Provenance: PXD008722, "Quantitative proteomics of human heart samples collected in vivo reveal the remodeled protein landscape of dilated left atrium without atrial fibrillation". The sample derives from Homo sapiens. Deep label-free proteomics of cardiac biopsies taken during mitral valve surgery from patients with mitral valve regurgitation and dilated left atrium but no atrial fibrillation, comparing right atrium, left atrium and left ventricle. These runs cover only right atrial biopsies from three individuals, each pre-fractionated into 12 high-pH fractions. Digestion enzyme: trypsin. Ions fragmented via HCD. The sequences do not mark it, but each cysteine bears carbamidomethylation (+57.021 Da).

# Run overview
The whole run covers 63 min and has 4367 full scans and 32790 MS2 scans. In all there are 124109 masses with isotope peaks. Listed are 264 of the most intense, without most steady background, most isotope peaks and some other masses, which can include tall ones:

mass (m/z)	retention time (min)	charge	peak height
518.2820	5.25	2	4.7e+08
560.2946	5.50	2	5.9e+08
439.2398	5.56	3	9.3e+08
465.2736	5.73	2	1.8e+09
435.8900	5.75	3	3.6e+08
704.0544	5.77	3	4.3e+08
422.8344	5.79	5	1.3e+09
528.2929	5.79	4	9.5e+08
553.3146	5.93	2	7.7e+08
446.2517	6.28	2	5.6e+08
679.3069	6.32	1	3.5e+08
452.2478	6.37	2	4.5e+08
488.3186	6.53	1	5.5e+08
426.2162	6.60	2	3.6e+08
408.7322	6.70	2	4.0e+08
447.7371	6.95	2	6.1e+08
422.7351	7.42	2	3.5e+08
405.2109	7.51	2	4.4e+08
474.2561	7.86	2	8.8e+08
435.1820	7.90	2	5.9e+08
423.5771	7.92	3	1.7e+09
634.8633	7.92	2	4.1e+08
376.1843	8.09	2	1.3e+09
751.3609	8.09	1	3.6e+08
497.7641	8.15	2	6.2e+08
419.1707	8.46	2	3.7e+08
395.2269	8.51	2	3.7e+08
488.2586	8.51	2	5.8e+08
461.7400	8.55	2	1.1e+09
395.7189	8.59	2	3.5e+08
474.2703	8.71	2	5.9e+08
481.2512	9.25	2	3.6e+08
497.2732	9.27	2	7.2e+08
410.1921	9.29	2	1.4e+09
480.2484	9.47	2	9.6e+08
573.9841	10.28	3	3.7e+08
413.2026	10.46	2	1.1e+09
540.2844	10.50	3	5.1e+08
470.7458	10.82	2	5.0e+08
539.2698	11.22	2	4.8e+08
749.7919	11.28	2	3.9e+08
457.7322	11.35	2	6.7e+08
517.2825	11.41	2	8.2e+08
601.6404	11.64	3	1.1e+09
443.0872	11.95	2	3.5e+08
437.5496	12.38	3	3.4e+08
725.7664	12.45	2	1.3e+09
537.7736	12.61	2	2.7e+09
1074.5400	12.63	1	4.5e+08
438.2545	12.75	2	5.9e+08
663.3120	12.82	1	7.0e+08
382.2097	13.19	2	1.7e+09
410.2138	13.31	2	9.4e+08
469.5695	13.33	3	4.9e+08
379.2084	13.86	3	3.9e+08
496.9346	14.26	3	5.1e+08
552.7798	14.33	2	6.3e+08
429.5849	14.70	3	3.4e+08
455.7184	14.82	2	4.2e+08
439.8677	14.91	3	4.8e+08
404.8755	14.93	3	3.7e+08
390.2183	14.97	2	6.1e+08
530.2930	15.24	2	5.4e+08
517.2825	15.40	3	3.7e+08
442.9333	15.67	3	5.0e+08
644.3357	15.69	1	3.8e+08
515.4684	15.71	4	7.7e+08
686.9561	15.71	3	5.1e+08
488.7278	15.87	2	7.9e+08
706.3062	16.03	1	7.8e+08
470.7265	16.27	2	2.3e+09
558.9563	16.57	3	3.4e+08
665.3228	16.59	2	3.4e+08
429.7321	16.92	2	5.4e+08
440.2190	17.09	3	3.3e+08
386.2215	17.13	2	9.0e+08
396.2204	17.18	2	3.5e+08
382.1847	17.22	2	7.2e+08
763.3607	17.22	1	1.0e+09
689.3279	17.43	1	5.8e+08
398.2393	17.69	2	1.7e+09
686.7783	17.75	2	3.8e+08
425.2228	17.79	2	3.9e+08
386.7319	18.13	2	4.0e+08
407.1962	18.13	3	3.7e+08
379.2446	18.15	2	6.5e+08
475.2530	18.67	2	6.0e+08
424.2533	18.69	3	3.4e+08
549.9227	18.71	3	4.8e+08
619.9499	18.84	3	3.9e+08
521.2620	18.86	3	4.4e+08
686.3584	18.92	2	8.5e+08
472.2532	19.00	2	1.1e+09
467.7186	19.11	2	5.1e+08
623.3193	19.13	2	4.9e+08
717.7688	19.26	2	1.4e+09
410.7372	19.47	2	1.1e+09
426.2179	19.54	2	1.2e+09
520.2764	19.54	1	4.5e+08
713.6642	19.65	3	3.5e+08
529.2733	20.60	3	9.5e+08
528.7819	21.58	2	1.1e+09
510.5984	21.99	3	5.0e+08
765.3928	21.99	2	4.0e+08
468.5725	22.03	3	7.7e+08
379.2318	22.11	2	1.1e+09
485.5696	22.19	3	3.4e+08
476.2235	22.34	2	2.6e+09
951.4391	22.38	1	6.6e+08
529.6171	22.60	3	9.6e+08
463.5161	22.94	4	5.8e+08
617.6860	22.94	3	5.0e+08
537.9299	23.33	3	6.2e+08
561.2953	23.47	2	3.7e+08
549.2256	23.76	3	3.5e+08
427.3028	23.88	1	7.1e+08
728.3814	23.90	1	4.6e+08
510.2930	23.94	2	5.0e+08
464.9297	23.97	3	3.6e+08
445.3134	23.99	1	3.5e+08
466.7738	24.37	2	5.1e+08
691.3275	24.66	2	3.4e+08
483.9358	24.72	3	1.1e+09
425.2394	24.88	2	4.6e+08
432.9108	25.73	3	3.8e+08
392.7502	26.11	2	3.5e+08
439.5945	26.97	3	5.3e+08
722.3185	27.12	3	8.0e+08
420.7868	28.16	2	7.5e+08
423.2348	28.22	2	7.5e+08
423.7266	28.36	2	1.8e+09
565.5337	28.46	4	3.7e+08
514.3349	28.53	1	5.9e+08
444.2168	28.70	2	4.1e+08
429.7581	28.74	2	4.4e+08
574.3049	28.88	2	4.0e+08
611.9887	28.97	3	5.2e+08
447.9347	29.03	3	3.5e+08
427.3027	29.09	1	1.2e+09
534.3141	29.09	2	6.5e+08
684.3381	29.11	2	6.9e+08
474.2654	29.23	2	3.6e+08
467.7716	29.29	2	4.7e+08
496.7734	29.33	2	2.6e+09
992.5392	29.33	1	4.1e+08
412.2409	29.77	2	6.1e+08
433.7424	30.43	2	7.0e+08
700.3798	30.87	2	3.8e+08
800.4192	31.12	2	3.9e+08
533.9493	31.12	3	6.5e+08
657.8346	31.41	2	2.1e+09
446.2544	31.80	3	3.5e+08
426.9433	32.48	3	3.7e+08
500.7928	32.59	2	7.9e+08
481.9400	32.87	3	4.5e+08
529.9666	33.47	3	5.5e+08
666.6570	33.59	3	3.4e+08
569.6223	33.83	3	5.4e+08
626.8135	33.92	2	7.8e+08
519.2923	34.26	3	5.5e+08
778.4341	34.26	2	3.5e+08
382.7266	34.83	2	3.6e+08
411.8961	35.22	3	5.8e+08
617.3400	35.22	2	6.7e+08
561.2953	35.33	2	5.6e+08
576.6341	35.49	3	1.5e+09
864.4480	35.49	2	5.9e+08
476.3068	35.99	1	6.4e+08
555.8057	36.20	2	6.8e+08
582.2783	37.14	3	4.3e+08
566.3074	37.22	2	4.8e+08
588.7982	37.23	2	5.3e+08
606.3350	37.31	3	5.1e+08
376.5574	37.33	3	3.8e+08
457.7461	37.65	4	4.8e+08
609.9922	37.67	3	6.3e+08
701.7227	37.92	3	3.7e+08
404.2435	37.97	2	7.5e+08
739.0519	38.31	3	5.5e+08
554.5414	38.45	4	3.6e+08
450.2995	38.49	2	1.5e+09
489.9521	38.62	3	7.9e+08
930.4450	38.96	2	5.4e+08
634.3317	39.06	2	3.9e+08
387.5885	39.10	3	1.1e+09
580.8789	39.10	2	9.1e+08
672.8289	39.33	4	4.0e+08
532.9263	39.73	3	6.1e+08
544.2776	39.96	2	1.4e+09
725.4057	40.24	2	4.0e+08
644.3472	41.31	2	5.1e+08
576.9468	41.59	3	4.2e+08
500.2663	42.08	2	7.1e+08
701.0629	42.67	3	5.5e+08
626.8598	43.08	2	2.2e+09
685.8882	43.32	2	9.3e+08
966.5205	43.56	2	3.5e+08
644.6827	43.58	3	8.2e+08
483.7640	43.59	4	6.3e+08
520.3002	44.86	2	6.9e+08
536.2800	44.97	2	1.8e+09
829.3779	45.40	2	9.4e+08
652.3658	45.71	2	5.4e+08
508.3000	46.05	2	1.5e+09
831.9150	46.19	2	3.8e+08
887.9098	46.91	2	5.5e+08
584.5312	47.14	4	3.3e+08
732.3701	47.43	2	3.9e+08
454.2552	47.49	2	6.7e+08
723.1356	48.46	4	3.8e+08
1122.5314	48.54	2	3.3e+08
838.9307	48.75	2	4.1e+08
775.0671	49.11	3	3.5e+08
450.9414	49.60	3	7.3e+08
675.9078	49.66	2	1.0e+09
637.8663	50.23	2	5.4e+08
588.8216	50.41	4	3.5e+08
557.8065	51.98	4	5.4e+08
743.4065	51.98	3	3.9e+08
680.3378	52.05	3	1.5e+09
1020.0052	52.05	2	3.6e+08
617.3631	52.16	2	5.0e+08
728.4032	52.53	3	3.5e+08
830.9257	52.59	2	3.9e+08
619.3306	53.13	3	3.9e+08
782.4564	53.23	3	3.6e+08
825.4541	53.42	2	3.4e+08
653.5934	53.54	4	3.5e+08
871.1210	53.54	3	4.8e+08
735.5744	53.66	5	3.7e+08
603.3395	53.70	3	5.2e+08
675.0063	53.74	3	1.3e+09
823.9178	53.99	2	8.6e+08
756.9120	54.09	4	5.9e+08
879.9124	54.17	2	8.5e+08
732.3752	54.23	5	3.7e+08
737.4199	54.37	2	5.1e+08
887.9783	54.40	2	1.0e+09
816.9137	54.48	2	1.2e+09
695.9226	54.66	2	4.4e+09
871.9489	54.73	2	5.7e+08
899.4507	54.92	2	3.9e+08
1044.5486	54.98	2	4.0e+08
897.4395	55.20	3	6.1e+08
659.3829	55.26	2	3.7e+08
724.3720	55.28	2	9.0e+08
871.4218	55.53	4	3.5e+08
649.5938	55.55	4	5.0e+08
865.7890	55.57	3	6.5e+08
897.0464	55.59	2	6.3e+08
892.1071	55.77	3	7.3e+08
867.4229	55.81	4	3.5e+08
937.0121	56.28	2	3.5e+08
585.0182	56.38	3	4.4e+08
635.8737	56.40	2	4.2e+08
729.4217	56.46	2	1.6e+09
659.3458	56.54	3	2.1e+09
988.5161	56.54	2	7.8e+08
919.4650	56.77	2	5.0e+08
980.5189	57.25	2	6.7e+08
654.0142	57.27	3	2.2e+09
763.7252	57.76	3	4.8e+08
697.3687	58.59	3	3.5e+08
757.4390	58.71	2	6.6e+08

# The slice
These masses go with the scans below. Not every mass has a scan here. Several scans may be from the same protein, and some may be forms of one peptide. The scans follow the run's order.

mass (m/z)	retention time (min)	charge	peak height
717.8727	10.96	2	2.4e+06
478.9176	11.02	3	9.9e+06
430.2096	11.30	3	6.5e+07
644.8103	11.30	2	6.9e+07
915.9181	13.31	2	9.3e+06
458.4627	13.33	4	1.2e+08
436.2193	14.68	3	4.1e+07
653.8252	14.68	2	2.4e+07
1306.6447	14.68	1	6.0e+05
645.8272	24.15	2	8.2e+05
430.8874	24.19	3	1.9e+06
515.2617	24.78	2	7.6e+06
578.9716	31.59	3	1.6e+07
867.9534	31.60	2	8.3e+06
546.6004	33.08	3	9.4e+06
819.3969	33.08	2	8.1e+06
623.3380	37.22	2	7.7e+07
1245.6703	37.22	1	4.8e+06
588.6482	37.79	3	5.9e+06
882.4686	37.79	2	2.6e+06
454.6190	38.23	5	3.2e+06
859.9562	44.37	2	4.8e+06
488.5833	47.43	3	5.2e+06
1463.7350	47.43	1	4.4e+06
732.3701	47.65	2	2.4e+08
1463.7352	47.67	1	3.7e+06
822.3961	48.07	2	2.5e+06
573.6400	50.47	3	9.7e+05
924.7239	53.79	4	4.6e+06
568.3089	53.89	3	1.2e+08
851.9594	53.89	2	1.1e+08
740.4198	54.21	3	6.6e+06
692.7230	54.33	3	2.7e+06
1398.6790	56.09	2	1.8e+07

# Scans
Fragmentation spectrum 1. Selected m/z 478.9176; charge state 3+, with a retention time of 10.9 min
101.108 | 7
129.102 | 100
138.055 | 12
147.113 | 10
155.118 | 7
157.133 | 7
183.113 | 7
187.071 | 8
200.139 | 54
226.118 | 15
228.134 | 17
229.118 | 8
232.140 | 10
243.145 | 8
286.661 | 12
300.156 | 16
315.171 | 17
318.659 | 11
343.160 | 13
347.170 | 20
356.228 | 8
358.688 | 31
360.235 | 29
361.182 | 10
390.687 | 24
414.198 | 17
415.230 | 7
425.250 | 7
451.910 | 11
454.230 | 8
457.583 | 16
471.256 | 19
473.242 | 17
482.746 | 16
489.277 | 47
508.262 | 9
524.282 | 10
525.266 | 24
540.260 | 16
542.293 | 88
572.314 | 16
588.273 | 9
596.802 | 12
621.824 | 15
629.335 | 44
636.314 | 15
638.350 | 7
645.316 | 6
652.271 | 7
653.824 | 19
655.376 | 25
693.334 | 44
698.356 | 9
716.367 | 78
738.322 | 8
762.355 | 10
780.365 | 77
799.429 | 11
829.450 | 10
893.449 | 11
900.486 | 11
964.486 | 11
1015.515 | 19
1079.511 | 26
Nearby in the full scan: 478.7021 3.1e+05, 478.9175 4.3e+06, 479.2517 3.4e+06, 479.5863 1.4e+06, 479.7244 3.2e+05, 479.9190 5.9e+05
Suggested sequence: KNIDALSGM(ox)EGRK, high, 99%
Fragment assignments: 101.108 (a1); 129.102 (y1-H2O); 147.113 (y1); 187.071 (DA internal); 200.139 (NI-CO internal); 226.118 (b2-NH3); 228.134 (NI internal); 229.118 (ID internal); 243.145 (b2); 286.661 (y5-CH4SO++); 300.156 (IDA internal); 315.171 (y6-CH4SO++); 318.659 (y5++); 343.160 (NID internal); 347.170 (y6++); 356.228 (b3); 358.688 (y7-CH4SO++); 360.235 (y3); 390.687 (y7++); 414.198 (NIDA internal); 454.230 (b4-NH3); 457.583 (precursor-CH4SO+++); 471.256 (b4); 473.242 (precursor-NH3+++); 482.746 (y9++); 489.277 (y4); 508.262 (y10-CH4SO++); 524.282 (b5-H2O); 525.266 (b5-NH3); 540.260 (y10++); 542.293 (b5); 572.314 (y5-CH4SO); 596.802 (y11++); 621.824 (y12-CH4SO++); 629.335 (y6-CH4SO); 636.314 (y5); 638.350 (b6-NH3); 645.316 (y12-NH3++); 653.824 (y12++); 655.376 (b6); 693.334 (y6); 716.367 (y7-CH4SO); 762.355 (y7-H2O); 780.365 (y7); 799.429 (b8); 829.450 (y8-CH4SO); 893.449 (y8); 900.486 (y9-CH4SO); 964.486 (y9); 1015.515 (y10-CH4SO); 1079.511 (y10)

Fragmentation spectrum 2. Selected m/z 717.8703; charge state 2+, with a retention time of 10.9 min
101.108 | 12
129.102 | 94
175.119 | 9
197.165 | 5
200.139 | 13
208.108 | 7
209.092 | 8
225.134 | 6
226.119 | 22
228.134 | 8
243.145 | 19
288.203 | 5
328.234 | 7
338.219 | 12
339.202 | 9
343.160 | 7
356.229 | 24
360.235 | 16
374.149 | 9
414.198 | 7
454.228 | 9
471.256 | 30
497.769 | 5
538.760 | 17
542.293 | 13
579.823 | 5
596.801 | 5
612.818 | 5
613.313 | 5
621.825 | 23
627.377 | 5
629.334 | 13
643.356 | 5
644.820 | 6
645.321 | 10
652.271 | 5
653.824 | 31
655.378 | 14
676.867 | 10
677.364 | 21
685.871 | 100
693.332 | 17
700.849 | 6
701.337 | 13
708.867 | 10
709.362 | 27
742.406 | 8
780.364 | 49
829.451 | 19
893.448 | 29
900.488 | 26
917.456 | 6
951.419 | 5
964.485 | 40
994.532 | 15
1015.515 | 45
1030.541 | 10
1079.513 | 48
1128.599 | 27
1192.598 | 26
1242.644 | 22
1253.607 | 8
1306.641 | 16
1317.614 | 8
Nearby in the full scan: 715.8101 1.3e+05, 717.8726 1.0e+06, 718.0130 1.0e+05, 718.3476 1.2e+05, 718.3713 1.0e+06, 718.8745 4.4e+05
The same neutral mass as scan 1, in a different charge state and at about the same time. The peaks in common include that scan's y3, y6, y7, y8, y9, y10, y11++ and y12++.
Suggested sequence: KNIDALSGM(ox)EGRK, high, 99%
Fragment assignments: 101.108 (a1); 129.102 (y1-H2O); 200.139 (NI-CO internal); 225.134 (b2-H2O); 226.119 (b2-NH3); 228.134 (NI internal); 243.145 (b2); 328.234 (a3); 338.219 (b3-H2O); 339.202 (b3-NH3); 343.160 (NID internal); 356.229 (b3); 360.235 (y3); 414.198 (NIDA internal); 454.228 (b4-NH3); 471.256 (b4); 542.293 (b5); 596.801 (y11++); 621.825 (y12-CH4SO++); 627.377 (a6); 629.334 (y6-CH4SO); 644.820 (b12++); 653.824 (y12++); 655.378 (b6); 685.871 (precursor-CH4SO++); 693.332 (y6); 708.867 (precursor-H2O++); 709.362 (precursor-NH3++); 742.406 (b7); 780.364 (y7); 829.451 (y8-CH4SO); 893.448 (y8); 900.488 (y9-CH4SO); 964.485 (y9); 1015.515 (y10-CH4SO); 1079.513 (y10); 1128.599 (y11-CH4SO); 1192.598 (y11); 1242.644 (y12-CH4SO); 1306.641 (y12)

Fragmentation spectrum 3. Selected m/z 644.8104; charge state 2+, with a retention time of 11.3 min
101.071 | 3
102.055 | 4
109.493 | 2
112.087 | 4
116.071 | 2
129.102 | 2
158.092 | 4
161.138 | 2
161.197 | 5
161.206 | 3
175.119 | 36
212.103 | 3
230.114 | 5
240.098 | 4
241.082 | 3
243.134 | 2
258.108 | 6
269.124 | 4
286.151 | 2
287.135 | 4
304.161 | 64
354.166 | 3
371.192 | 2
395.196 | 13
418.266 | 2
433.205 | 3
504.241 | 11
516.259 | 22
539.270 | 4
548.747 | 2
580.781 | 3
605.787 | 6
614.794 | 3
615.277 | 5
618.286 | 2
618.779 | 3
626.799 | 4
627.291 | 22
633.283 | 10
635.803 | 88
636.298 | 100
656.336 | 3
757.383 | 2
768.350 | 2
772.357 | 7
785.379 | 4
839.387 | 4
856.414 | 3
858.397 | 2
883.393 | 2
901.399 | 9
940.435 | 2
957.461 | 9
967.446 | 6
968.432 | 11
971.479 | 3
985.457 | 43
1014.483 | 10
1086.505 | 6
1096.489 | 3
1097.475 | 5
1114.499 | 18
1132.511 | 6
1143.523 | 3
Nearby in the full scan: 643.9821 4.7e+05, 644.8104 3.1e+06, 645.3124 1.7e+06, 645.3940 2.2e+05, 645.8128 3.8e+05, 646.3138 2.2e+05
Suggested sequence: QELEREAEER, high, 99%
Fragment assignments: 101.071 (a1); 102.055 (imm(E)); 112.087 (imm(R-NH3)); 158.092 (y1-NH3); 175.119 (y1); 230.114 (a2); 240.098 (b2-H2O); 241.082 (b2-NH3); 243.134 (EL internal); 258.108 (b2); 286.151 (y2-H2O); 287.135 (y2-NH3); 304.161 (y2); 354.166 (b3-NH3); 371.192 (b3); 395.196 (y6++); 433.205 (y3); 504.241 (y4); 516.259 (y8++); 548.747 (b9-H2O++); 580.781 (y9++); 615.277 (y5-H2O); 633.283 (y5); 635.803 (precursor-H2O++); 636.298 (precursor-NH3++); 656.336 (b5); 757.383 (a6); 768.350 (b6-NH3); 772.357 (y6-NH3); 785.379 (b6); 839.387 (b7-NH3); 856.414 (b7); 901.399 (y7-NH3); 957.461 (a8); 967.446 (b8-H2O); 968.432 (b8-NH3); 985.457 (b8); 1014.483 (y8-NH3); 1086.505 (a9); 1096.489 (b9-H2O); 1097.475 (b9-NH3); 1114.499 (b9); 1143.523 (y9-NH3)

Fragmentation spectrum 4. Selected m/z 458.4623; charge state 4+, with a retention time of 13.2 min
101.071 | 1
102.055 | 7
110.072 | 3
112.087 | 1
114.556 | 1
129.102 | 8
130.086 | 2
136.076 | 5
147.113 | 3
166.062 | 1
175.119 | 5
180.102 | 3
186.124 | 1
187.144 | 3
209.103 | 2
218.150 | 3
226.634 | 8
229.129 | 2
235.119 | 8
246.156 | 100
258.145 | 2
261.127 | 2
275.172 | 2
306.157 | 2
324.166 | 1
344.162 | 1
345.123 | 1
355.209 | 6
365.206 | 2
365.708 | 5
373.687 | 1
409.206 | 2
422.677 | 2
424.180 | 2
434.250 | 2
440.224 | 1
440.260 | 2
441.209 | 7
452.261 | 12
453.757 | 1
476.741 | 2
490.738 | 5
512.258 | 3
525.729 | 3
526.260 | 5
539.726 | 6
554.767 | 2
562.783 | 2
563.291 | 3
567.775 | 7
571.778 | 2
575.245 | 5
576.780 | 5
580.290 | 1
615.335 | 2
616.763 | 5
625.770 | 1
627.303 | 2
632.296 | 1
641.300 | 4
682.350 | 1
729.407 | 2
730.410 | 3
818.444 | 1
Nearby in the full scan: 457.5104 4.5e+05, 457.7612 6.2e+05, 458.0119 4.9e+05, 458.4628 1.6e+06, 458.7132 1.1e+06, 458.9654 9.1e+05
Suggested sequence: RS(ph)SNYRAYATEPHAK, low, 50%; or RSS(ph)NYRAYATEPHAK, low, 45%
Fragment assignments (best match): 102.055 (imm(E)); 110.072 (imm(H)); 112.087 (imm(R-NH3)); 129.102 (y1-H2O); 130.086 (y1-NH3); 136.076 (imm(Y)); 147.113 (y1); 218.150 (y2); 226.634 (y4++); 306.157 (y8+++); 355.209 (y3); 373.687 (b6-H3PO4++); 409.206 (b7-H3PO4++); 422.677 (b6++); 434.250 (y4-H2O); 452.261 (y4); 490.738 (b8-H3PO4++); 526.260 (b9-H3PO4++); 539.726 (b8++); 563.291 (y5-H2O); 575.245 (b9++); 576.780 (b10-H3PO4++); 616.763 (b10-H2O++); 625.770 (b10++); 641.300 (b11-H3PO4++); 682.350 (y6)

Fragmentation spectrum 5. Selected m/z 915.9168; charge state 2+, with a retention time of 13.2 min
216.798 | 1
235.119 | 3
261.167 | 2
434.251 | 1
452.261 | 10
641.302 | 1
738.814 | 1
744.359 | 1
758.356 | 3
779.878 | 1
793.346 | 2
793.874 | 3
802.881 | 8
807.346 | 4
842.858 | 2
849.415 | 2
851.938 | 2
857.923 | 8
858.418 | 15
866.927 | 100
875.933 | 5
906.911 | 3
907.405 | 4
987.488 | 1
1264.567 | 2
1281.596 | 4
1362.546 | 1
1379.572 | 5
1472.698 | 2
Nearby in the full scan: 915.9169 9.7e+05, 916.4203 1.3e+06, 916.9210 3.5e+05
Suggested sequence: RS(ph)SNYRAYATEPHAK, low, 45%; or RSS(ph)NYRAYATEPHAK, low, 45%
Fragment assignments (best match): 235.119 (PH internal); 434.251 (y4-H2O); 452.261 (y4); 641.302 (b11-H3PO4++); 738.814 (b12++); 758.356 (b13-H3PO4++); 793.874 (b14-H3PO4++); 807.346 (b13++); 842.858 (b14++); 866.927 (precursor-H3PO4++); 906.911 (precursor-H2O++); 907.405 (precursor-NH3++); 987.488 (y9); 1281.596 (b11-H3PO4); 1362.546 (b11-NH3); 1379.572 (b11)

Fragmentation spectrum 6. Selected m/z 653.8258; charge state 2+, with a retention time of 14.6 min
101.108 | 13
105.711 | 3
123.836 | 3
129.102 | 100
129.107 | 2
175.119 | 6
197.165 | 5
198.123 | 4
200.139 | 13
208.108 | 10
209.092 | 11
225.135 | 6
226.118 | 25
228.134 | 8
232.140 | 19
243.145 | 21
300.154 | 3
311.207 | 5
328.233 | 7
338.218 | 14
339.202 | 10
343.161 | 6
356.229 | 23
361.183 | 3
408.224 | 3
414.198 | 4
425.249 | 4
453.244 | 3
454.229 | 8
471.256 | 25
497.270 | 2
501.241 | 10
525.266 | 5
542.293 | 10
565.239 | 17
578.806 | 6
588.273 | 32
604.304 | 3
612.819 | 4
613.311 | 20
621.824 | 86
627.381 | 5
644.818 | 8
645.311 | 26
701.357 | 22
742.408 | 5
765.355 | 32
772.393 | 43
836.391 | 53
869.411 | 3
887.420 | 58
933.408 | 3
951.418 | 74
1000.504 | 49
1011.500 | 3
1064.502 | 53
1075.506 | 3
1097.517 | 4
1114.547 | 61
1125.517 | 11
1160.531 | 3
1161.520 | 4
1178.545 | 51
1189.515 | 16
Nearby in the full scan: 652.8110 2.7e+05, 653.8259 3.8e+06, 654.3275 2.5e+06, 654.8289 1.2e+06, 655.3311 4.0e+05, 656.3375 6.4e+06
Against scan 2, the neutral mass is about 128.09 Da lighter. The peaks in common include scan 2's b2, b3, b4, b5 and b7. Shifted by that mass: scan 2's y3 to 232.140 (y2 here), y6 to 565.239 (y5 here), y8 to 765.355 (y7 here), y9 to 836.391 (y8 here), y10 to 951.418 (y9 here).
Suggested sequence: KNIDALSGM(ox)EGR, high, 99%
Fragment assignments: 101.108 (a1); 175.119 (y1); 200.139 (NI-CO internal); 225.135 (b2-H2O); 226.118 (b2-NH3); 228.134 (NI internal); 232.140 (y2); 243.145 (b2); 300.154 (IDA internal); 328.233 (a3); 338.218 (b3-H2O); 339.202 (b3-NH3); 343.161 (NID internal); 356.229 (b3); 361.183 (y3); 414.198 (NIDA internal); 453.244 (b4-H2O); 454.229 (b4-NH3); 471.256 (b4); 501.241 (y5-CH4SO); 525.266 (b5-NH3); 542.293 (b5); 565.239 (y5); 588.273 (y6-CH4SO); 621.824 (precursor-CH4SO++); 644.818 (precursor-H2O++); 645.311 (precursor-NH3++); 701.357 (y7-CH4SO); 742.408 (b7); 765.355 (y7); 772.393 (y8-CH4SO); 836.391 (y8); 887.420 (y9-CH4SO); 933.408 (y9-H2O); 951.418 (y9); 1000.504 (y10-CH4SO); 1064.502 (y10); 1075.506 (b10); 1114.547 (y11-CH4SO); 1160.531 (y11-H2O); 1161.520 (y11-NH3); 1178.545 (y11)

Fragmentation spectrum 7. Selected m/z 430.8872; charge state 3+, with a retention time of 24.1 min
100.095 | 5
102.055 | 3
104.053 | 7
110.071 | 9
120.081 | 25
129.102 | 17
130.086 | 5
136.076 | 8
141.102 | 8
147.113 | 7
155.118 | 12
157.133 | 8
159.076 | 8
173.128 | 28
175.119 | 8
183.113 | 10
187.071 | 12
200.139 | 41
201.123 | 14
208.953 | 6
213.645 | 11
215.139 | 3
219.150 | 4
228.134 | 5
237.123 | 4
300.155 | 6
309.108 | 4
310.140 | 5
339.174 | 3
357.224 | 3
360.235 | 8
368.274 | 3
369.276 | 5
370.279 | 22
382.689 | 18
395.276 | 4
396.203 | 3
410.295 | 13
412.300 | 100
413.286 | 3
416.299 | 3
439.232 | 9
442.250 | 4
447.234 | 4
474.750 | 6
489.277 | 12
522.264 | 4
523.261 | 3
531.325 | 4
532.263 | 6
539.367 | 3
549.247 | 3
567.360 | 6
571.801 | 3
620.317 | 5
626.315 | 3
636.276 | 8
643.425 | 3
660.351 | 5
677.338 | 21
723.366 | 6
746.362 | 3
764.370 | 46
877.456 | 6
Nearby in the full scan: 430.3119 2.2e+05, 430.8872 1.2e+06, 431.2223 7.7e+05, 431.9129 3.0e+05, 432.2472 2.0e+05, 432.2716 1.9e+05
Compared with scan 1, this peptide measures about 144.09 Da lighter. Recurring here: that scan's y1, y3 and y4.
Suggested sequence: NIDALSGMEGRK, high, 99%
Fragment assignments: 102.055 (imm(E)); 104.053 (imm(M)); 129.102 (y1-H2O); 130.086 (y1-NH3); 147.113 (y1); 200.139 (a2); 228.134 (b2); 300.155 (IDA internal); 339.174 (y6++); 360.235 (y3); 382.689 (y7++); 439.232 (y8++); 474.750 (y9++); 489.277 (y4); 523.261 (y10-H2O++); 532.263 (y10++); 620.317 (y5); 677.338 (y6); 746.362 (y7-H2O); 764.370 (y7); 877.456 (y8)

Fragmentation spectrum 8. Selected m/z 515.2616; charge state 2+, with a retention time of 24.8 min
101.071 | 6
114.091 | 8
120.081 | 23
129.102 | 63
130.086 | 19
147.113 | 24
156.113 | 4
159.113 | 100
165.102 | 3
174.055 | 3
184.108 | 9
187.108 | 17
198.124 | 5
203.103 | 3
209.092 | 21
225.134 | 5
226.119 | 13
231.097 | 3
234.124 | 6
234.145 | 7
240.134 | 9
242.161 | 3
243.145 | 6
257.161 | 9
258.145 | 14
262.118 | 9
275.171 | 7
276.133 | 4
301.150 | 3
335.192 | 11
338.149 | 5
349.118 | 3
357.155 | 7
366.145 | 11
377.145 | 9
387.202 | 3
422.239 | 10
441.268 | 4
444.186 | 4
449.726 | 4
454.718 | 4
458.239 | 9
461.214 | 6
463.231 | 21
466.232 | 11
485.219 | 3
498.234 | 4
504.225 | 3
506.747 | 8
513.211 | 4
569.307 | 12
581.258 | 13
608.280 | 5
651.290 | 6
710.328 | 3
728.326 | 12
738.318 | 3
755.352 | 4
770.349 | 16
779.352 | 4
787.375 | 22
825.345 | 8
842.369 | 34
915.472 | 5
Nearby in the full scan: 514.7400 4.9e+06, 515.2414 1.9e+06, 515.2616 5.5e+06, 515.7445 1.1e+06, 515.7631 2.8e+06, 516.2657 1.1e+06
Suggested sequence: NKW(diox)FFQK, fairly high, 90%
Fragment assignments: 101.071 (imm(Q)); 120.081 (imm(F)); 129.102 (y1-H2O); 130.086 (y1-NH3); 147.113 (y1); 225.134 (b2-H2O); 226.119 (b2-NH3); 243.145 (b2); 257.161 (y2-H2O); 258.145 (y2-NH3); 275.171 (y2); 422.239 (y3); 444.186 (b3-NH3); 449.726 (y6-NH3++); 458.239 (y6++); 461.214 (b3); 506.747 (precursor-NH3++); 513.211 (W(diox)FF internal); 569.307 (y4); 608.280 (b4); 738.318 (b5-NH3); 755.352 (b5); 770.349 (y5-NH3); 787.375 (y5); 915.472 (y6)

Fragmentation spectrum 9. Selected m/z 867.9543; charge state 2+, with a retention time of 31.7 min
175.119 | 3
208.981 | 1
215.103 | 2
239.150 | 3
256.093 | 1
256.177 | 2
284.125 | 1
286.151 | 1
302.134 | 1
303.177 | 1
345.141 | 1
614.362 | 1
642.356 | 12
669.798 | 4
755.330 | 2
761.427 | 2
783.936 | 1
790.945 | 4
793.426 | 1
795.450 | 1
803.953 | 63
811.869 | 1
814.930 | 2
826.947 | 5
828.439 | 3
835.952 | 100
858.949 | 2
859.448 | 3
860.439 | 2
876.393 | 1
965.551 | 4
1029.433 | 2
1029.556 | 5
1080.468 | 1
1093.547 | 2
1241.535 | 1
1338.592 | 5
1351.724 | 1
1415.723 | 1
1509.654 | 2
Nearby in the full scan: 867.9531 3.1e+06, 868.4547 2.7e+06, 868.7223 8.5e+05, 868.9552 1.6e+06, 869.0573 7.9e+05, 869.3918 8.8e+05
Suggested sequence: VRISADAM(ox)M(ox)QALLGAR, fairly high, 90%
Fragment assignments: 175.119 (y1); 239.150 (b2-NH3); 256.177 (b2); 286.151 (y3-NH3); 303.177 (y3); 614.362 (a6); 642.356 (b6); 835.952 (precursor-CH4SO++); 858.949 (precursor-H2O++); 859.448 (precursor-H2O++ isotope); 1029.556 (y10-CH4SO); 1093.547 (y10); 1415.723 (y14-CH4SO)

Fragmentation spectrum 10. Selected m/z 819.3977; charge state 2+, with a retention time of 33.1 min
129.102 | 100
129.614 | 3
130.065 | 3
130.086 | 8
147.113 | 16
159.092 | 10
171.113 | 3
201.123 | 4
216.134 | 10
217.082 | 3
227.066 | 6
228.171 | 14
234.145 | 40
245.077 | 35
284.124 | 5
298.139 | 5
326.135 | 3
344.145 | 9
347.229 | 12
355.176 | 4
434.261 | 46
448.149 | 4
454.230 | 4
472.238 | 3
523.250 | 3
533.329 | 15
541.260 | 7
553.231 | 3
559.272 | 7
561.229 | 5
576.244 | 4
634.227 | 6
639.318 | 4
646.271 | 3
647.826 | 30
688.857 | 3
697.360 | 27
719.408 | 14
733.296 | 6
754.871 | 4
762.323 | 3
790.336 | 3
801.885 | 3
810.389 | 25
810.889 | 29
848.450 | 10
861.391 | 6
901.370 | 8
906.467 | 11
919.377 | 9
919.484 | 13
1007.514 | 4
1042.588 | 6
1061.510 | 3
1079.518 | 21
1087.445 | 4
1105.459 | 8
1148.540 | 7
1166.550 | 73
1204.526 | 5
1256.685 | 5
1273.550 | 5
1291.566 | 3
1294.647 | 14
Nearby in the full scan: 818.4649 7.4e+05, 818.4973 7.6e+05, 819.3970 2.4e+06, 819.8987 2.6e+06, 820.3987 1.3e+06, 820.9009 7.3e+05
Suggested sequence: EDVKSCAEWVSLSK, high, 99%
Fragment assignments: 129.102 (y1-H2O); 130.086 (y1-NH3); 147.113 (y1); 159.092 (imm(W)); 201.123 (SL internal); 216.134 (y2-H2O); 217.082 (a2); 227.066 (b2-H2O); 228.171 (VK internal); 234.145 (y2); 245.077 (b2); 326.135 (b3-H2O); 344.145 (b3); 347.229 (y3); 434.261 (y4); 448.149 (SCAE internal); 454.230 (b4-H2O); 472.238 (b4); 533.329 (y5); 541.260 (b5-H2O); 553.231 (b9++); 559.272 (b5); 639.318 (y11-NH3++); 647.826 (y11++); 697.360 (y12++); 719.408 (y6); 754.871 (y13++); 790.336 (b7); 810.389 (precursor-H2O++); 810.889 (precursor-NH3++); 848.450 (y7); 901.370 (b8-H2O); 919.377 (b8); 919.484 (y8); 1061.510 (y9-H2O); 1079.518 (y9); 1087.445 (b9-H2O); 1105.459 (b9); 1148.540 (y10-H2O); 1166.550 (y10); 1204.526 (b10); 1273.550 (b11-H2O); 1291.566 (b11); 1294.647 (y11)

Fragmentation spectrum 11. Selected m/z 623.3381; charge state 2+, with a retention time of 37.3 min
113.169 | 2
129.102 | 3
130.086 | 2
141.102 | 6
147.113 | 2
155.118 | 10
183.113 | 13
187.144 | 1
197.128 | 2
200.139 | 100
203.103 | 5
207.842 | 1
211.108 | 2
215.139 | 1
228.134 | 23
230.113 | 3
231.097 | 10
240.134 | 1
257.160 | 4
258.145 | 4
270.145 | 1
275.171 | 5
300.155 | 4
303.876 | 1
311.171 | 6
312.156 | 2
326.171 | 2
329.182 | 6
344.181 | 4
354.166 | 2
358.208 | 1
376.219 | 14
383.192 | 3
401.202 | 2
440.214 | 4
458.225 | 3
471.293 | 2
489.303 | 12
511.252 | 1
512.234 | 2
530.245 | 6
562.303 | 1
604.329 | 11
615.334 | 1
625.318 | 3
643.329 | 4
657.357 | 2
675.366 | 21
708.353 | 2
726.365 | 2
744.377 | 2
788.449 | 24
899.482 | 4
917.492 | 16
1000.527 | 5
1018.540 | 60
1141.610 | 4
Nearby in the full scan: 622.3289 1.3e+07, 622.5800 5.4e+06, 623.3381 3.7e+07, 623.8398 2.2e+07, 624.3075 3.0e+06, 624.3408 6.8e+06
Suggested sequence: NITEIADLTQK, high, 99%
Fragment assignments: 129.102 (y1-H2O); 130.086 (y1-NH3); 147.113 (y1); 187.144 (IT-CO internal); 197.128 (IT-H2O internal); 200.139 (a2); 203.103 (TE-CO internal); 211.108 (b2-NH3); 215.139 (IT internal); 228.134 (b2); 230.113 (TQ internal); 231.097 (TE internal); 257.160 (y2-H2O); 258.145 (y2-NH3); 275.171 (y2); 300.155 (IAD internal); 311.171 (b3-H2O); 312.156 (b3-NH3); 326.171 (ITE-H2O internal); 329.182 (b3); 344.181 (ITE internal); 358.208 (y3-H2O); 376.219 (y3); 401.202 (ADLT internal); 440.214 (b4-H2O); 458.225 (b4); 471.293 (y4-H2O); 489.303 (y4); 604.329 (y5); 625.318 (b6-NH3); 657.357 (y6-H2O); 675.366 (y6); 788.449 (y7); 899.482 (y8-H2O); 917.492 (y8); 1000.527 (y9-H2O); 1018.540 (y9)

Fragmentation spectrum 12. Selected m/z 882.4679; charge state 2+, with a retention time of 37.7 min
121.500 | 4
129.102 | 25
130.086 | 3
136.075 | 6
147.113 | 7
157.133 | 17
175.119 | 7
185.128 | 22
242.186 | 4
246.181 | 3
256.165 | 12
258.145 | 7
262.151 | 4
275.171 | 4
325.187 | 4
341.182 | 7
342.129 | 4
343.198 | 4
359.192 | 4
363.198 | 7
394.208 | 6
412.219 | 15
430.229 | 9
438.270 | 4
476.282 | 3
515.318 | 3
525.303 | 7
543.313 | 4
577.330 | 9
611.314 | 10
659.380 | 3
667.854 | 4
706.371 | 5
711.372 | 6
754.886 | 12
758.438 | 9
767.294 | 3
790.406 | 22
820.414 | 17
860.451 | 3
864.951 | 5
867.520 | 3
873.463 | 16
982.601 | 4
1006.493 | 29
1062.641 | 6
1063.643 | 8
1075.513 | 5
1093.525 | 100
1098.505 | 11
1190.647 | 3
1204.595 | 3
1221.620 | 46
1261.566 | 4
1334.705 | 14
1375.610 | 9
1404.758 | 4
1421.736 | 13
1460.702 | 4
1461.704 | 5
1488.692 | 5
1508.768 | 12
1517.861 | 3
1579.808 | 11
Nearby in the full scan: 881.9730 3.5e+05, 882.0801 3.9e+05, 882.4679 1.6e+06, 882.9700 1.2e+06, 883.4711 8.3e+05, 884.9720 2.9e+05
Suggested sequence: AIASSLKSWNETLTSR, high, 99%
Fragment assignments: 157.133 (a2); 175.119 (y1); 185.128 (b2); 242.186 (LK internal); 256.165 (b3); 262.151 (y2); 325.187 (b4-H2O); 343.198 (b4); 359.192 (IASS internal); 363.198 (y3); 412.219 (b5-H2O); 430.229 (b5); 476.282 (y4); 515.318 (a6); 525.303 (b6-H2O); 543.313 (b6); 577.330 (y5); 611.314 (y10++); 667.854 (y11++); 706.371 (y6); 711.372 (y12++); 754.886 (y13++); 758.438 (b8); 790.406 (y14++); 820.414 (y7); 873.463 (precursor-H2O++); 1006.493 (y8); 1075.513 (y9-H2O); 1093.525 (y9); 1204.595 (y10-NH3); 1221.620 (y10); 1334.705 (y11); 1421.736 (y12); 1508.768 (y13); 1579.808 (y14)

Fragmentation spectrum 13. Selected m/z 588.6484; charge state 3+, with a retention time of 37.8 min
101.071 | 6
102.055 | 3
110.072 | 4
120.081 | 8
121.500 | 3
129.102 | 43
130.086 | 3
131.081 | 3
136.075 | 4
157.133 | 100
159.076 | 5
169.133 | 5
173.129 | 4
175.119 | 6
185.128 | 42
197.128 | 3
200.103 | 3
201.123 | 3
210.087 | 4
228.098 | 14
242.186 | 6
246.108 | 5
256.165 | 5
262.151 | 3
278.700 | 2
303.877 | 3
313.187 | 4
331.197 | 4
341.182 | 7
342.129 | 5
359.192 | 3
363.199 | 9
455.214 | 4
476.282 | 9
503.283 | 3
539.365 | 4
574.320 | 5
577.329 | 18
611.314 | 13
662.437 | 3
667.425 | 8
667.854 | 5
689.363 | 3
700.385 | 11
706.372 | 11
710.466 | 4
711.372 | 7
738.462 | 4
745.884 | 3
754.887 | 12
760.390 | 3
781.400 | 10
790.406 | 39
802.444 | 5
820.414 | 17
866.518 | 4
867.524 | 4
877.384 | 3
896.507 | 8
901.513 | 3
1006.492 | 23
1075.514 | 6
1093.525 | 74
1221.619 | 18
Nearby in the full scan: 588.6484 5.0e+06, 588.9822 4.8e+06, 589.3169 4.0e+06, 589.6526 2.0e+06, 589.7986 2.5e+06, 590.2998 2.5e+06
Same neutral mass as scan 12, in a different charge state and at about the same time. Shared peaks include scan 12's y8, y9, y10, y10++, y11++, y12++, y13++ and y14++.
Suggested sequence: AIASSLKSWNETLTSR, high, 99%
Fragment assignments: 102.055 (imm(E)); 131.081 (AS-CO internal); 157.133 (a2); 159.076 (AS internal); 173.129 (SL-CO internal); 175.119 (y1); 185.128 (b2); 201.123 (SL internal); 228.098 (ASS-H2O internal); 242.186 (LK internal); 246.108 (ASS internal); 256.165 (b3); 262.151 (y2); 359.192 (IASS internal); 363.199 (y3); 476.282 (y4); 577.329 (y5); 611.314 (y10++); 667.854 (y11++); 706.372 (y6); 711.372 (y12++); 745.884 (y13-H2O++); 754.887 (y13++); 781.400 (y14-H2O++); 790.406 (y14++); 820.414 (y7); 1006.492 (y8); 1075.514 (y9-H2O); 1093.525 (y9); 1221.619 (y10)

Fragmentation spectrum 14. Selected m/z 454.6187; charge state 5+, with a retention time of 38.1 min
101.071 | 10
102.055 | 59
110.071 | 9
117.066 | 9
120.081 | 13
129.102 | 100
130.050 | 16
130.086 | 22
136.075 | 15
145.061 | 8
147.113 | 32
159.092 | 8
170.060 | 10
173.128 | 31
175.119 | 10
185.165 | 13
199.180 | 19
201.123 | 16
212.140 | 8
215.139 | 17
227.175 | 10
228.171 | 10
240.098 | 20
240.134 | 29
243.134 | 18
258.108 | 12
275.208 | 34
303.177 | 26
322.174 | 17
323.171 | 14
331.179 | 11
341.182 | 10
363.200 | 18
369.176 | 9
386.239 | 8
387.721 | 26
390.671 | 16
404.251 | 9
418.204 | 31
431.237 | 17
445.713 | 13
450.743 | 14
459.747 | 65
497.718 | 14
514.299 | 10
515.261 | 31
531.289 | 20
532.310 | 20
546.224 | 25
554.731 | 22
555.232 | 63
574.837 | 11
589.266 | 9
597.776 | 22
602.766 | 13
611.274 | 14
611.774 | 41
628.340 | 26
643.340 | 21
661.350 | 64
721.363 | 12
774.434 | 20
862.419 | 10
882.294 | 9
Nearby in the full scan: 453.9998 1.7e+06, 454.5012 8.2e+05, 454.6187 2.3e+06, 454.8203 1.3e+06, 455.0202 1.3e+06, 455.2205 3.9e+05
Suggested sequence: no reliable match

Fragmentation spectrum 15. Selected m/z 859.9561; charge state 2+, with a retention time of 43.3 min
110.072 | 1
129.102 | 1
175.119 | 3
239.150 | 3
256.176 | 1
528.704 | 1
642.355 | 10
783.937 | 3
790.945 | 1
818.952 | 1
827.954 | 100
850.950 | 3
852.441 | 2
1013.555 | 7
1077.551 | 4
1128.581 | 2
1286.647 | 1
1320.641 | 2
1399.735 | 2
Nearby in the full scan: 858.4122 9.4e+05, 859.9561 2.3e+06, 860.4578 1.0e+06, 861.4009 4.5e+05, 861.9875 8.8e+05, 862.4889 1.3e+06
Suggested sequence: VRISADAMM(ox)QALLGAR, very low, 35%; or VRISADAM(ox)MQALLGAR, very low, 25%
Fragment assignments (best match): 175.119 (y1); 239.150 (b2-NH3); 256.176 (b2); 642.355 (b6); 827.954 (precursor-CH4SO++); 850.950 (precursor-H2O++); 1013.555 (y10-CH4SO); 1077.551 (y10); 1128.581 (y11-CH4SO); 1286.647 (b12-NH3); 1399.735 (b13-NH3)

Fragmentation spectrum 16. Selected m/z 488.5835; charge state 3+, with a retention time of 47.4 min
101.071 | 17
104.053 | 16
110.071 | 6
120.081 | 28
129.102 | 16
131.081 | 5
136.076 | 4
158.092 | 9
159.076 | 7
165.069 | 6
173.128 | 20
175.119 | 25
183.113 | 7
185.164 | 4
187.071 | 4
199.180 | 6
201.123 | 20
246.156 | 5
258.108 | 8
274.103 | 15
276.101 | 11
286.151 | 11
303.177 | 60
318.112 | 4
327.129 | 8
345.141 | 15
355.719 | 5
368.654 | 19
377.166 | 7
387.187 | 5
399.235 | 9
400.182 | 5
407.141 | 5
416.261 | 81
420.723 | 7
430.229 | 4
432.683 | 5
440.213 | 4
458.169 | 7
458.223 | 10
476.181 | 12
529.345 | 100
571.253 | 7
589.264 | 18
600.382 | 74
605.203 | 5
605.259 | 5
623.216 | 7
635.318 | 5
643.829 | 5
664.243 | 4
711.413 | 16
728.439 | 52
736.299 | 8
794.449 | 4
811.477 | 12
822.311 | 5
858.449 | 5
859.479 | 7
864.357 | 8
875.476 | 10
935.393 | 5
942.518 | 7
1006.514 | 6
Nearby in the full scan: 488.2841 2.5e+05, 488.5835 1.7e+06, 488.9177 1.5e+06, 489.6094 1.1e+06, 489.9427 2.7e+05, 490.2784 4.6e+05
Suggested sequence: ISADAMM(ox)QALLGAR, fairly high, 95%; or ISADAM(ox)MQALLGAR, very low, 5%
Fragment assignments (best match): 101.071 (imm(Q)); 104.053 (imm(M)); 131.081 (SA-CO internal); 158.092 (y1-NH3); 159.076 (SA internal); 173.128 (a2); 175.119 (y1); 183.113 (b2-H2O); 187.071 (AD internal); 201.123 (b2); 246.156 (y2); 258.108 (ADA internal); 274.103 (SAD internal); 276.101 (M(ox)Q internal); 286.151 (y3-NH3); 303.177 (y3); 318.112 (DAM internal); 345.141 (SADA internal); 387.187 (b4); 399.235 (y4-NH3); 407.141 (MM(ox)Q internal); 416.261 (y4); 430.229 (a5); 440.213 (b5-H2O); 458.223 (b5); 529.345 (y5); 571.253 (b6-H2O); 589.264 (b6); 600.382 (y6); 711.413 (y7-NH3); 728.439 (y7); 736.299 (b7); 811.477 (y8-CH4SO); 858.449 (y8-NH3); 864.357 (b8); 875.476 (y8); 935.393 (b9); 942.518 (y9-CH4SO); 1006.514 (y9)

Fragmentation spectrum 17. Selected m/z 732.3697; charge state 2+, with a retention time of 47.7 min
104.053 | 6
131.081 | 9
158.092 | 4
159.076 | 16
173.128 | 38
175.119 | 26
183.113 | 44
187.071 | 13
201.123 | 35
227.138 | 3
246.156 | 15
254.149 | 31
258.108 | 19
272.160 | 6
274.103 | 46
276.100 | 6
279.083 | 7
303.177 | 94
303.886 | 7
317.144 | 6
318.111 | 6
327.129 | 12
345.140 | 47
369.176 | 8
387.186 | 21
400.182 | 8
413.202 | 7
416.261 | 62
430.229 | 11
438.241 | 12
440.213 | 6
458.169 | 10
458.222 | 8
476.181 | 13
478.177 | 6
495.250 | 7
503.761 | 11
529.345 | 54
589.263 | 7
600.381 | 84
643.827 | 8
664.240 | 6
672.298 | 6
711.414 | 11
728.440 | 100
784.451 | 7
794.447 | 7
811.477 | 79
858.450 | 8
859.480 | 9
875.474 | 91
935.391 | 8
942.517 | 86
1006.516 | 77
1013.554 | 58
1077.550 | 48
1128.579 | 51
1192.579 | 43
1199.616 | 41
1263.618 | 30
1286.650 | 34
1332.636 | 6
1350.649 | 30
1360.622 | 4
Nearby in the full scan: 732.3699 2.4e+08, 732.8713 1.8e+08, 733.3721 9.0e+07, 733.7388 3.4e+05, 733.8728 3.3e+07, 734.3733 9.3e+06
Same neutral mass as scan 16, in a different charge state and at about the same time. Recurring here: that scan's y2, y3, y4, y5, y6, y7, y8 and y9.
Suggested sequence: ISADAMM(ox)QALLGAR, high, 99%
Fragment assignments: 104.053 (imm(M)); 131.081 (SA-CO internal); 158.092 (y1-NH3); 159.076 (SA internal); 173.128 (a2); 175.119 (y1); 183.113 (b2-H2O); 187.071 (AD internal); 201.123 (b2); 246.156 (y2); 254.149 (b3-H2O); 258.108 (ADA internal); 272.160 (b3); 274.103 (SAD internal); 276.100 (M(ox)Q internal); 279.083 (MM(ox) internal); 303.177 (y3); 318.111 (DAM internal); 345.140 (SADA internal); 369.176 (b4-H2O); 387.186 (b4); 416.261 (y4); 430.229 (a5); 438.241 (y8++); 440.213 (b5-H2O); 458.222 (b5); 478.177 (AMM(ox)Q internal); 495.250 (y9-NH3++); 503.761 (y9++); 529.345 (y5); 589.263 (b6); 600.381 (y6); 672.298 (b7-CH4SO); 711.414 (y7-NH3); 728.440 (y7); 811.477 (y8-CH4SO); 858.450 (y8-NH3); 875.474 (y8); 935.391 (b9); 942.517 (y9-CH4SO); 1006.516 (y9); 1013.554 (y10-CH4SO); 1077.550 (y10); 1128.579 (y11-CH4SO); 1192.579 (y11); 1199.616 (y12-CH4SO); 1263.618 (y12); 1286.650 (y13-CH4SO); 1332.636 (y13-H2O); 1350.649 (y13)

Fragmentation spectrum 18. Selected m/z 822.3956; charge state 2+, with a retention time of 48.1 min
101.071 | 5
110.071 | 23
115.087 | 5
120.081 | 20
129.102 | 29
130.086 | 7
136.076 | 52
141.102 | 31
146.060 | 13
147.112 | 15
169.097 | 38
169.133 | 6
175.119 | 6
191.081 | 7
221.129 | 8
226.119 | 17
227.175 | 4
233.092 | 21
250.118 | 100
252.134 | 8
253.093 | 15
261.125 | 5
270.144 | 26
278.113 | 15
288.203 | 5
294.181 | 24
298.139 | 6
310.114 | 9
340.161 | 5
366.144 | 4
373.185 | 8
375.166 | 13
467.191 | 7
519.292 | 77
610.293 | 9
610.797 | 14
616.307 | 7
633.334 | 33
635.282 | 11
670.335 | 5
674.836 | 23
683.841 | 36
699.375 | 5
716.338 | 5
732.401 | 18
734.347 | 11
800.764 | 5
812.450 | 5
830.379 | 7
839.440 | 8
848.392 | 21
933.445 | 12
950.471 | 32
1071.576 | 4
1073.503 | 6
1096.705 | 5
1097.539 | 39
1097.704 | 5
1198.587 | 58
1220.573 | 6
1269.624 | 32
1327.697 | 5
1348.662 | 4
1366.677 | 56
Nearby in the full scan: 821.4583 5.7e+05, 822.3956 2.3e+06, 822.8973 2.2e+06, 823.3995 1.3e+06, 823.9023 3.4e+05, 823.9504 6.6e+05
Suggested sequence: NYPATFW(diox)VNPQFK, fairly high, 90%
Fragment assignments: 101.071 (imm(Q)); 120.081 (imm(F)); 129.102 (y1-H2O); 130.086 (y1-NH3); 136.076 (imm(Y)); 141.102 (PA-CO internal); 147.112 (y1); 169.097 (PA internal); 226.119 (PQ internal); 250.118 (a2); 252.134 (PAT-H2O internal); 261.125 (YP internal); 270.144 (PAT internal); 278.113 (b2); 294.181 (y2); 340.161 (NPQ internal); 366.144 (FW(diox) internal); 373.185 (PQF internal); 375.166 (b3); 467.191 (TFW(diox) internal); 519.292 (y4); 616.307 (y5-NH3); 633.334 (y5); 635.282 (PATFW(diox) internal); 674.836 (y11-H2O++); 683.841 (y11++); 732.401 (y6); 734.347 (PATFW(diox)V internal); 933.445 (y7-NH3); 950.471 (y7); 1097.539 (y8); 1198.587 (y9); 1269.624 (y10); 1348.662 (y11-H2O); 1366.677 (y11)

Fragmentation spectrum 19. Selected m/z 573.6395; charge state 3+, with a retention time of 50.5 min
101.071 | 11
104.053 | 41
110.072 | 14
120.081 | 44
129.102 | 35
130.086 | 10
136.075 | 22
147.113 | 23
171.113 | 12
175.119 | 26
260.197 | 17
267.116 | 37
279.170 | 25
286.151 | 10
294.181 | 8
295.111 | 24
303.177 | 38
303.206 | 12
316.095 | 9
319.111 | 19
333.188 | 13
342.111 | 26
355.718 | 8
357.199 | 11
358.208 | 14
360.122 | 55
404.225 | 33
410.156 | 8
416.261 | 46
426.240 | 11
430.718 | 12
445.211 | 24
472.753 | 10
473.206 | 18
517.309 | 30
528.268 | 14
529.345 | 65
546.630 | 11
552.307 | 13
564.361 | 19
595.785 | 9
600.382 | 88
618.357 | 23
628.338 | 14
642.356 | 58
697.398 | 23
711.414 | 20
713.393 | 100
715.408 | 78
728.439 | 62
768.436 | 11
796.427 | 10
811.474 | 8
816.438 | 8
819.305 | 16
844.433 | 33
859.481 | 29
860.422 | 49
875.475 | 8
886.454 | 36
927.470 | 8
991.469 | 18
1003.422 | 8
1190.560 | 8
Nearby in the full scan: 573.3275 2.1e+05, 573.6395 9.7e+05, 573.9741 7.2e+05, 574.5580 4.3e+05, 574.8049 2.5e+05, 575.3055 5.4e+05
Against scan 9, this peptide measures about 16.00 Da lighter. The peaks in common include scan 9's b6, y1 and y3.
Suggested sequence: VRISADAM(ox)MQALLGAR, fairly high, 90%; or VRISADAMM(ox)QALLGAR, very low, 10%
Fragment assignments (best match): 101.071 (imm(Q)); 104.053 (imm(M)); 120.081 (b2-NH3++); 171.113 (LG internal); 175.119 (y1); 286.151 (y3-NH3); 303.177 (y3); 357.199 (b7++); 416.261 (y4); 430.718 (b8++); 529.345 (y5); 552.307 (precursor-CH4SO+++); 595.785 (b11++); 600.382 (y6); 642.356 (b6); 711.414 (y7-NH3); 713.393 (b7); 728.439 (y7); 796.427 (b8-CH4SO); 859.481 (y8); 860.422 (b8); 927.470 (b9-CH4SO); 991.469 (b9); 1190.560 (b11)

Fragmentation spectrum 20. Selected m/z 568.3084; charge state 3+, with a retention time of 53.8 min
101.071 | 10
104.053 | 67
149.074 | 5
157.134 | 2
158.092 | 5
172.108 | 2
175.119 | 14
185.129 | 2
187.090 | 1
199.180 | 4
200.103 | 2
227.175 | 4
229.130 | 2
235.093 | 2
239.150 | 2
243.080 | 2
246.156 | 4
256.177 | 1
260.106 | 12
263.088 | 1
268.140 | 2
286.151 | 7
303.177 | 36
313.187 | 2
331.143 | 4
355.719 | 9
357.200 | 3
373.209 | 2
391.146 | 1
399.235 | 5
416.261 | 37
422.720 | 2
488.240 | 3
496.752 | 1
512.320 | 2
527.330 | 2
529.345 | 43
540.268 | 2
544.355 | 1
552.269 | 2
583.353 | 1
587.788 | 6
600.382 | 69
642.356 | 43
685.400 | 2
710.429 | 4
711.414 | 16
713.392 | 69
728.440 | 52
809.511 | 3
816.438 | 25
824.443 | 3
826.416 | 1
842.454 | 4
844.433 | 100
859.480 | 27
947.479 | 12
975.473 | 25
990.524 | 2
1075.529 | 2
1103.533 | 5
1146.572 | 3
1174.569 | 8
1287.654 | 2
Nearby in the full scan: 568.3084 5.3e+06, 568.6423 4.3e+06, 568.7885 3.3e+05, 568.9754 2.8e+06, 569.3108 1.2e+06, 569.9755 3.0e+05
Relative to scan 19, this peptide measures about 15.99 Da lighter. Recurring here: scan 19's b7++, y1, y3, y4, y5, y6, y7 and y8. Moved by the same mass, divided by the ion's charge: scan 19's b8 to 844.433, b8++ to 422.720, b9 to 975.473, b11 to 1174.569, b11++ to 587.788.
Suggested sequence: VRISADAMMQALLGAR, high, 99%
Fragment assignments: 101.071 (imm(Q)); 104.053 (imm(M)); 157.134 (AL-CO internal); 158.092 (y1-NH3); 172.108 (QA-CO internal); 175.119 (y1); 185.129 (AL internal); 199.180 (LL-CO internal); 200.103 (QA internal); 227.175 (LL internal); 229.130 (y2-NH3); 235.093 (MM-CO internal); 239.150 (b2-NH3); 246.156 (y2); 256.177 (b2); 260.106 (MQ internal); 263.088 (MM internal); 286.151 (y3-NH3); 303.177 (y3); 313.187 (QAL internal); 331.143 (MQA internal); 357.200 (b7++); 391.146 (MMQ internal); 399.235 (y4-NH3); 416.261 (y4); 422.720 (b8++); 488.240 (b9++); 512.320 (y5-NH3); 527.330 (b5); 529.345 (y5); 552.269 (b10++); 583.353 (y6-NH3); 587.788 (b11++); 600.382 (y6); 642.356 (b6); 685.400 (a7); 711.414 (y7-NH3); 713.392 (b7); 728.440 (y7); 816.438 (a8); 826.416 (b8-H2O); 842.454 (y8-NH3); 844.433 (b8); 859.480 (y8); 947.479 (a9); 975.473 (b9); 990.524 (y9); 1103.533 (b10); 1146.572 (a11); 1174.569 (b11); 1287.654 (b12)

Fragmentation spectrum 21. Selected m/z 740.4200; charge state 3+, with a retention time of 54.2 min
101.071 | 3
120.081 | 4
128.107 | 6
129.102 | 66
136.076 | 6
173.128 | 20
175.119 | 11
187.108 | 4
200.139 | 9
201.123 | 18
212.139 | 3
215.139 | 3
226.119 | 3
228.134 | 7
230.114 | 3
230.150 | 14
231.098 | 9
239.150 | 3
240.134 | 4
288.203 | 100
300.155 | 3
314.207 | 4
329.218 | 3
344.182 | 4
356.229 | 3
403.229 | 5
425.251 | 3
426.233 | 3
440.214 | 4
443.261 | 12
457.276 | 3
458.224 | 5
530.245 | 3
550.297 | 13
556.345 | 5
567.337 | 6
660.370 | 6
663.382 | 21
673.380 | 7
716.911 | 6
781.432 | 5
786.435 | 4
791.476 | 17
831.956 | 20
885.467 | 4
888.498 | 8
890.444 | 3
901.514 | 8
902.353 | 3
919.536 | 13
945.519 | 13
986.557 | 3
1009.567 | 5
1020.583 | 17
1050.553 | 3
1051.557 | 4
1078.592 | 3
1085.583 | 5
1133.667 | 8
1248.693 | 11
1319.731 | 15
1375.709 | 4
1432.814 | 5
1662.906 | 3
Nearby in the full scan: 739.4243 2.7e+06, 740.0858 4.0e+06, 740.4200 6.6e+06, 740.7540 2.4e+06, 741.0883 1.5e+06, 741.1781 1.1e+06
Suggested sequence: VTKNITEIADLTQKIFDLR with an M+1 precursor, high, 99%
Fragment assignments: 101.071 (imm(Q)); 120.081 (imm(F)); 173.128 (a2); 175.119 (y1); 200.139 (NI-CO internal); 201.123 (b2); 212.139 (TK-H2O internal); 215.139 (IT internal); 228.134 (NI internal); 230.114 (TQ internal); 230.150 (TK internal); 231.098 (TE internal); 288.203 (y2); 300.155 (IAD internal); 329.218 (b3); 344.182 (ITE internal); 356.229 (KNI internal); 403.229 (y3); 425.251 (b4-H2O); 426.233 (b4-NH3); 443.261 (b4); 457.276 (TKNI internal); 458.224 (NITE internal); 550.297 (y4); 556.345 (b5); 567.337 (y9++); 660.370 (y11++); 663.382 (y5); 673.380 (y17+++); 716.911 (y12++); 781.432 (y13++); 786.435 (b7); 791.476 (y6); 831.956 (y14++); 888.498 (y15++); 919.536 (y7); 945.519 (y16++); 1009.567 (y17++); 1020.583 (y8); 1085.583 (b10); 1133.667 (y9); 1248.693 (y10); 1319.731 (y11); 1432.814 (y12); 1662.906 (y14)

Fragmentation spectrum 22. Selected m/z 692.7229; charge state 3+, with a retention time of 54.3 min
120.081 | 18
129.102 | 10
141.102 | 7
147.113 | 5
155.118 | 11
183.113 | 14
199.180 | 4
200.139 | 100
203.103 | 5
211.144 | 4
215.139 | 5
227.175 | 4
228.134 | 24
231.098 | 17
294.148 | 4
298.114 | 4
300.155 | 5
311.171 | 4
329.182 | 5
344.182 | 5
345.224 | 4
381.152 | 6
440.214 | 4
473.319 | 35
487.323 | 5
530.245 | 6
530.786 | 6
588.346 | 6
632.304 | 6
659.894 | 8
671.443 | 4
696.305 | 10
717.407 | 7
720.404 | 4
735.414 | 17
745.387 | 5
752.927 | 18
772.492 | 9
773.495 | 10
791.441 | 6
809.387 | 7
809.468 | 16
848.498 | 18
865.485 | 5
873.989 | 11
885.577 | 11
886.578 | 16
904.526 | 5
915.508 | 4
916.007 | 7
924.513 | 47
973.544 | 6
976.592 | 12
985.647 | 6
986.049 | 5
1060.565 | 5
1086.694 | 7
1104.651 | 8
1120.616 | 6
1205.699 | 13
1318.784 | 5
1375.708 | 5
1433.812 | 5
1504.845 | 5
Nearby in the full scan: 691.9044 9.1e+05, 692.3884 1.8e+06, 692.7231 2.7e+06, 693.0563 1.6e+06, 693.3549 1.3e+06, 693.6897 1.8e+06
Suggested sequence: NITEIADLTQKIFDLRGK with an M+1 precursor, high, 99%
Fragment assignments: 120.081 (imm(F)); 129.102 (y1-H2O); 147.113 (y1); 200.139 (a2); 203.103 (TE-CO internal); 215.139 (IT internal); 228.134 (b2); 231.098 (TE internal); 300.155 (IAD internal); 311.171 (b3-H2O); 329.182 (b3); 344.182 (ITE internal); 440.214 (b4-H2O); 473.319 (y4); 588.346 (y5); 659.894 (y11++); 717.407 (y12++); 735.414 (y6); 752.927 (y13++); 809.468 (y14++); 848.498 (y7); 865.485 (y15-NH3++); 873.989 (y15++); 915.508 (y16-H2O++); 916.007 (y16-NH3++); 924.513 (y16++); 976.592 (y8); 1104.651 (y9); 1205.699 (y10); 1318.784 (y11); 1433.812 (y12); 1504.845 (y13)

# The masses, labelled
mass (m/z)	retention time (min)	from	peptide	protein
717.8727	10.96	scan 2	KNIDALSGM(ox)EGRK	TNNI3
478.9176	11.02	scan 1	KNIDALSGM(ox)EGRK	TNNI3
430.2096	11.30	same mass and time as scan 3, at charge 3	QELEREAEER	TNNI3
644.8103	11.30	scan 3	QELEREAEER	TNNI3
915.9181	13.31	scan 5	RS(ph)SNYRAYATEPHAK (site uncertain)	TNNI3
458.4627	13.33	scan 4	RS(ph)SNYRAYATEPHAK (site uncertain)	TNNI3
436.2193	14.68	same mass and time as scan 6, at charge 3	KNIDALSGM(ox)EGR	TNNI3
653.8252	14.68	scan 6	KNIDALSGM(ox)EGR	TNNI3
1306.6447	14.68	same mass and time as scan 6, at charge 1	KNIDALSGM(ox)EGR	TNNI3
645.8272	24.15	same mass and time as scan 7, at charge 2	NIDALSGMEGRK	TNNI3
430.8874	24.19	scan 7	NIDALSGMEGRK	TNNI3
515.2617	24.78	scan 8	NKW(diox)FFQK	RPL27
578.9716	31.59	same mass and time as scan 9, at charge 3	VRISADAM(ox)M(ox)QALLGAR	TNNI3
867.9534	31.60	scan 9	VRISADAM(ox)M(ox)QALLGAR	TNNI3
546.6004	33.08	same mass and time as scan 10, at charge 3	EDVKSCAEWVSLSK	ATP5PD
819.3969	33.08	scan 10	EDVKSCAEWVSLSK	ATP5PD
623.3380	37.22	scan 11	NITEIADLTQK	TNNI3
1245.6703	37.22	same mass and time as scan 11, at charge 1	NITEIADLTQK	TNNI3
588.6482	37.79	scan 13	AIASSLKSWNETLTSR	ATP5PD
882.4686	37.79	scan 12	AIASSLKSWNETLTSR	ATP5PD
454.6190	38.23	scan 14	not assigned	-
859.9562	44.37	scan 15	VRISADAMM(ox)QALLGAR (only a guess)	TNNI3, if the peptide is right
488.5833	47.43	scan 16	ISADAMM(ox)QALLGAR (site uncertain)	TNNI3
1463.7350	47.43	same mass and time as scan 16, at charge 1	ISADAMM(ox)QALLGAR (site uncertain)	TNNI3
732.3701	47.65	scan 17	ISADAMM(ox)QALLGAR	TNNI3
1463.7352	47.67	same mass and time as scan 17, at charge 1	ISADAMM(ox)QALLGAR	TNNI3
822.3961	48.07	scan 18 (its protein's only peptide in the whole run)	NYPATFW(diox)VNPQFK	CAPN1 (rests on one peptide)
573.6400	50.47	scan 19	VRISADAM(ox)MQALLGAR (site uncertain)	TNNI3
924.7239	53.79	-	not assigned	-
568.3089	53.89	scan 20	VRISADAMMQALLGAR	TNNI3
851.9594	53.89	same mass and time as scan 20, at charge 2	VRISADAMMQALLGAR	TNNI3
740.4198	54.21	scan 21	VTKNITEIADLTQKIFDLR with an M+1 precursor	TNNI3
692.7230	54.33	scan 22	NITEIADLTQKIFDLRGK with an M+1 precursor	TNNI3
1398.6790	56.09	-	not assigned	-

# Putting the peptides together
- Scans 1, 2, 3, 4, 5, 6, 7, 9, 11, 16, 17, 19, 20, 21 and 22: 10 peptides of Troponin I, cardiac muscle (TNNI3, P19429). These scans cover residues 22-36, 59-68, 118-138, 147-162 and 193-205 of its 210 residues. Scan 15 may belong here too.
- Scans 10, 12 and 13: 2 peptides of ATP synthase peripheral stalk subunit d, mitochondrial (ATP5PD, O75947). These scans cover residues 26-41 and 96-109 of its 161 residues.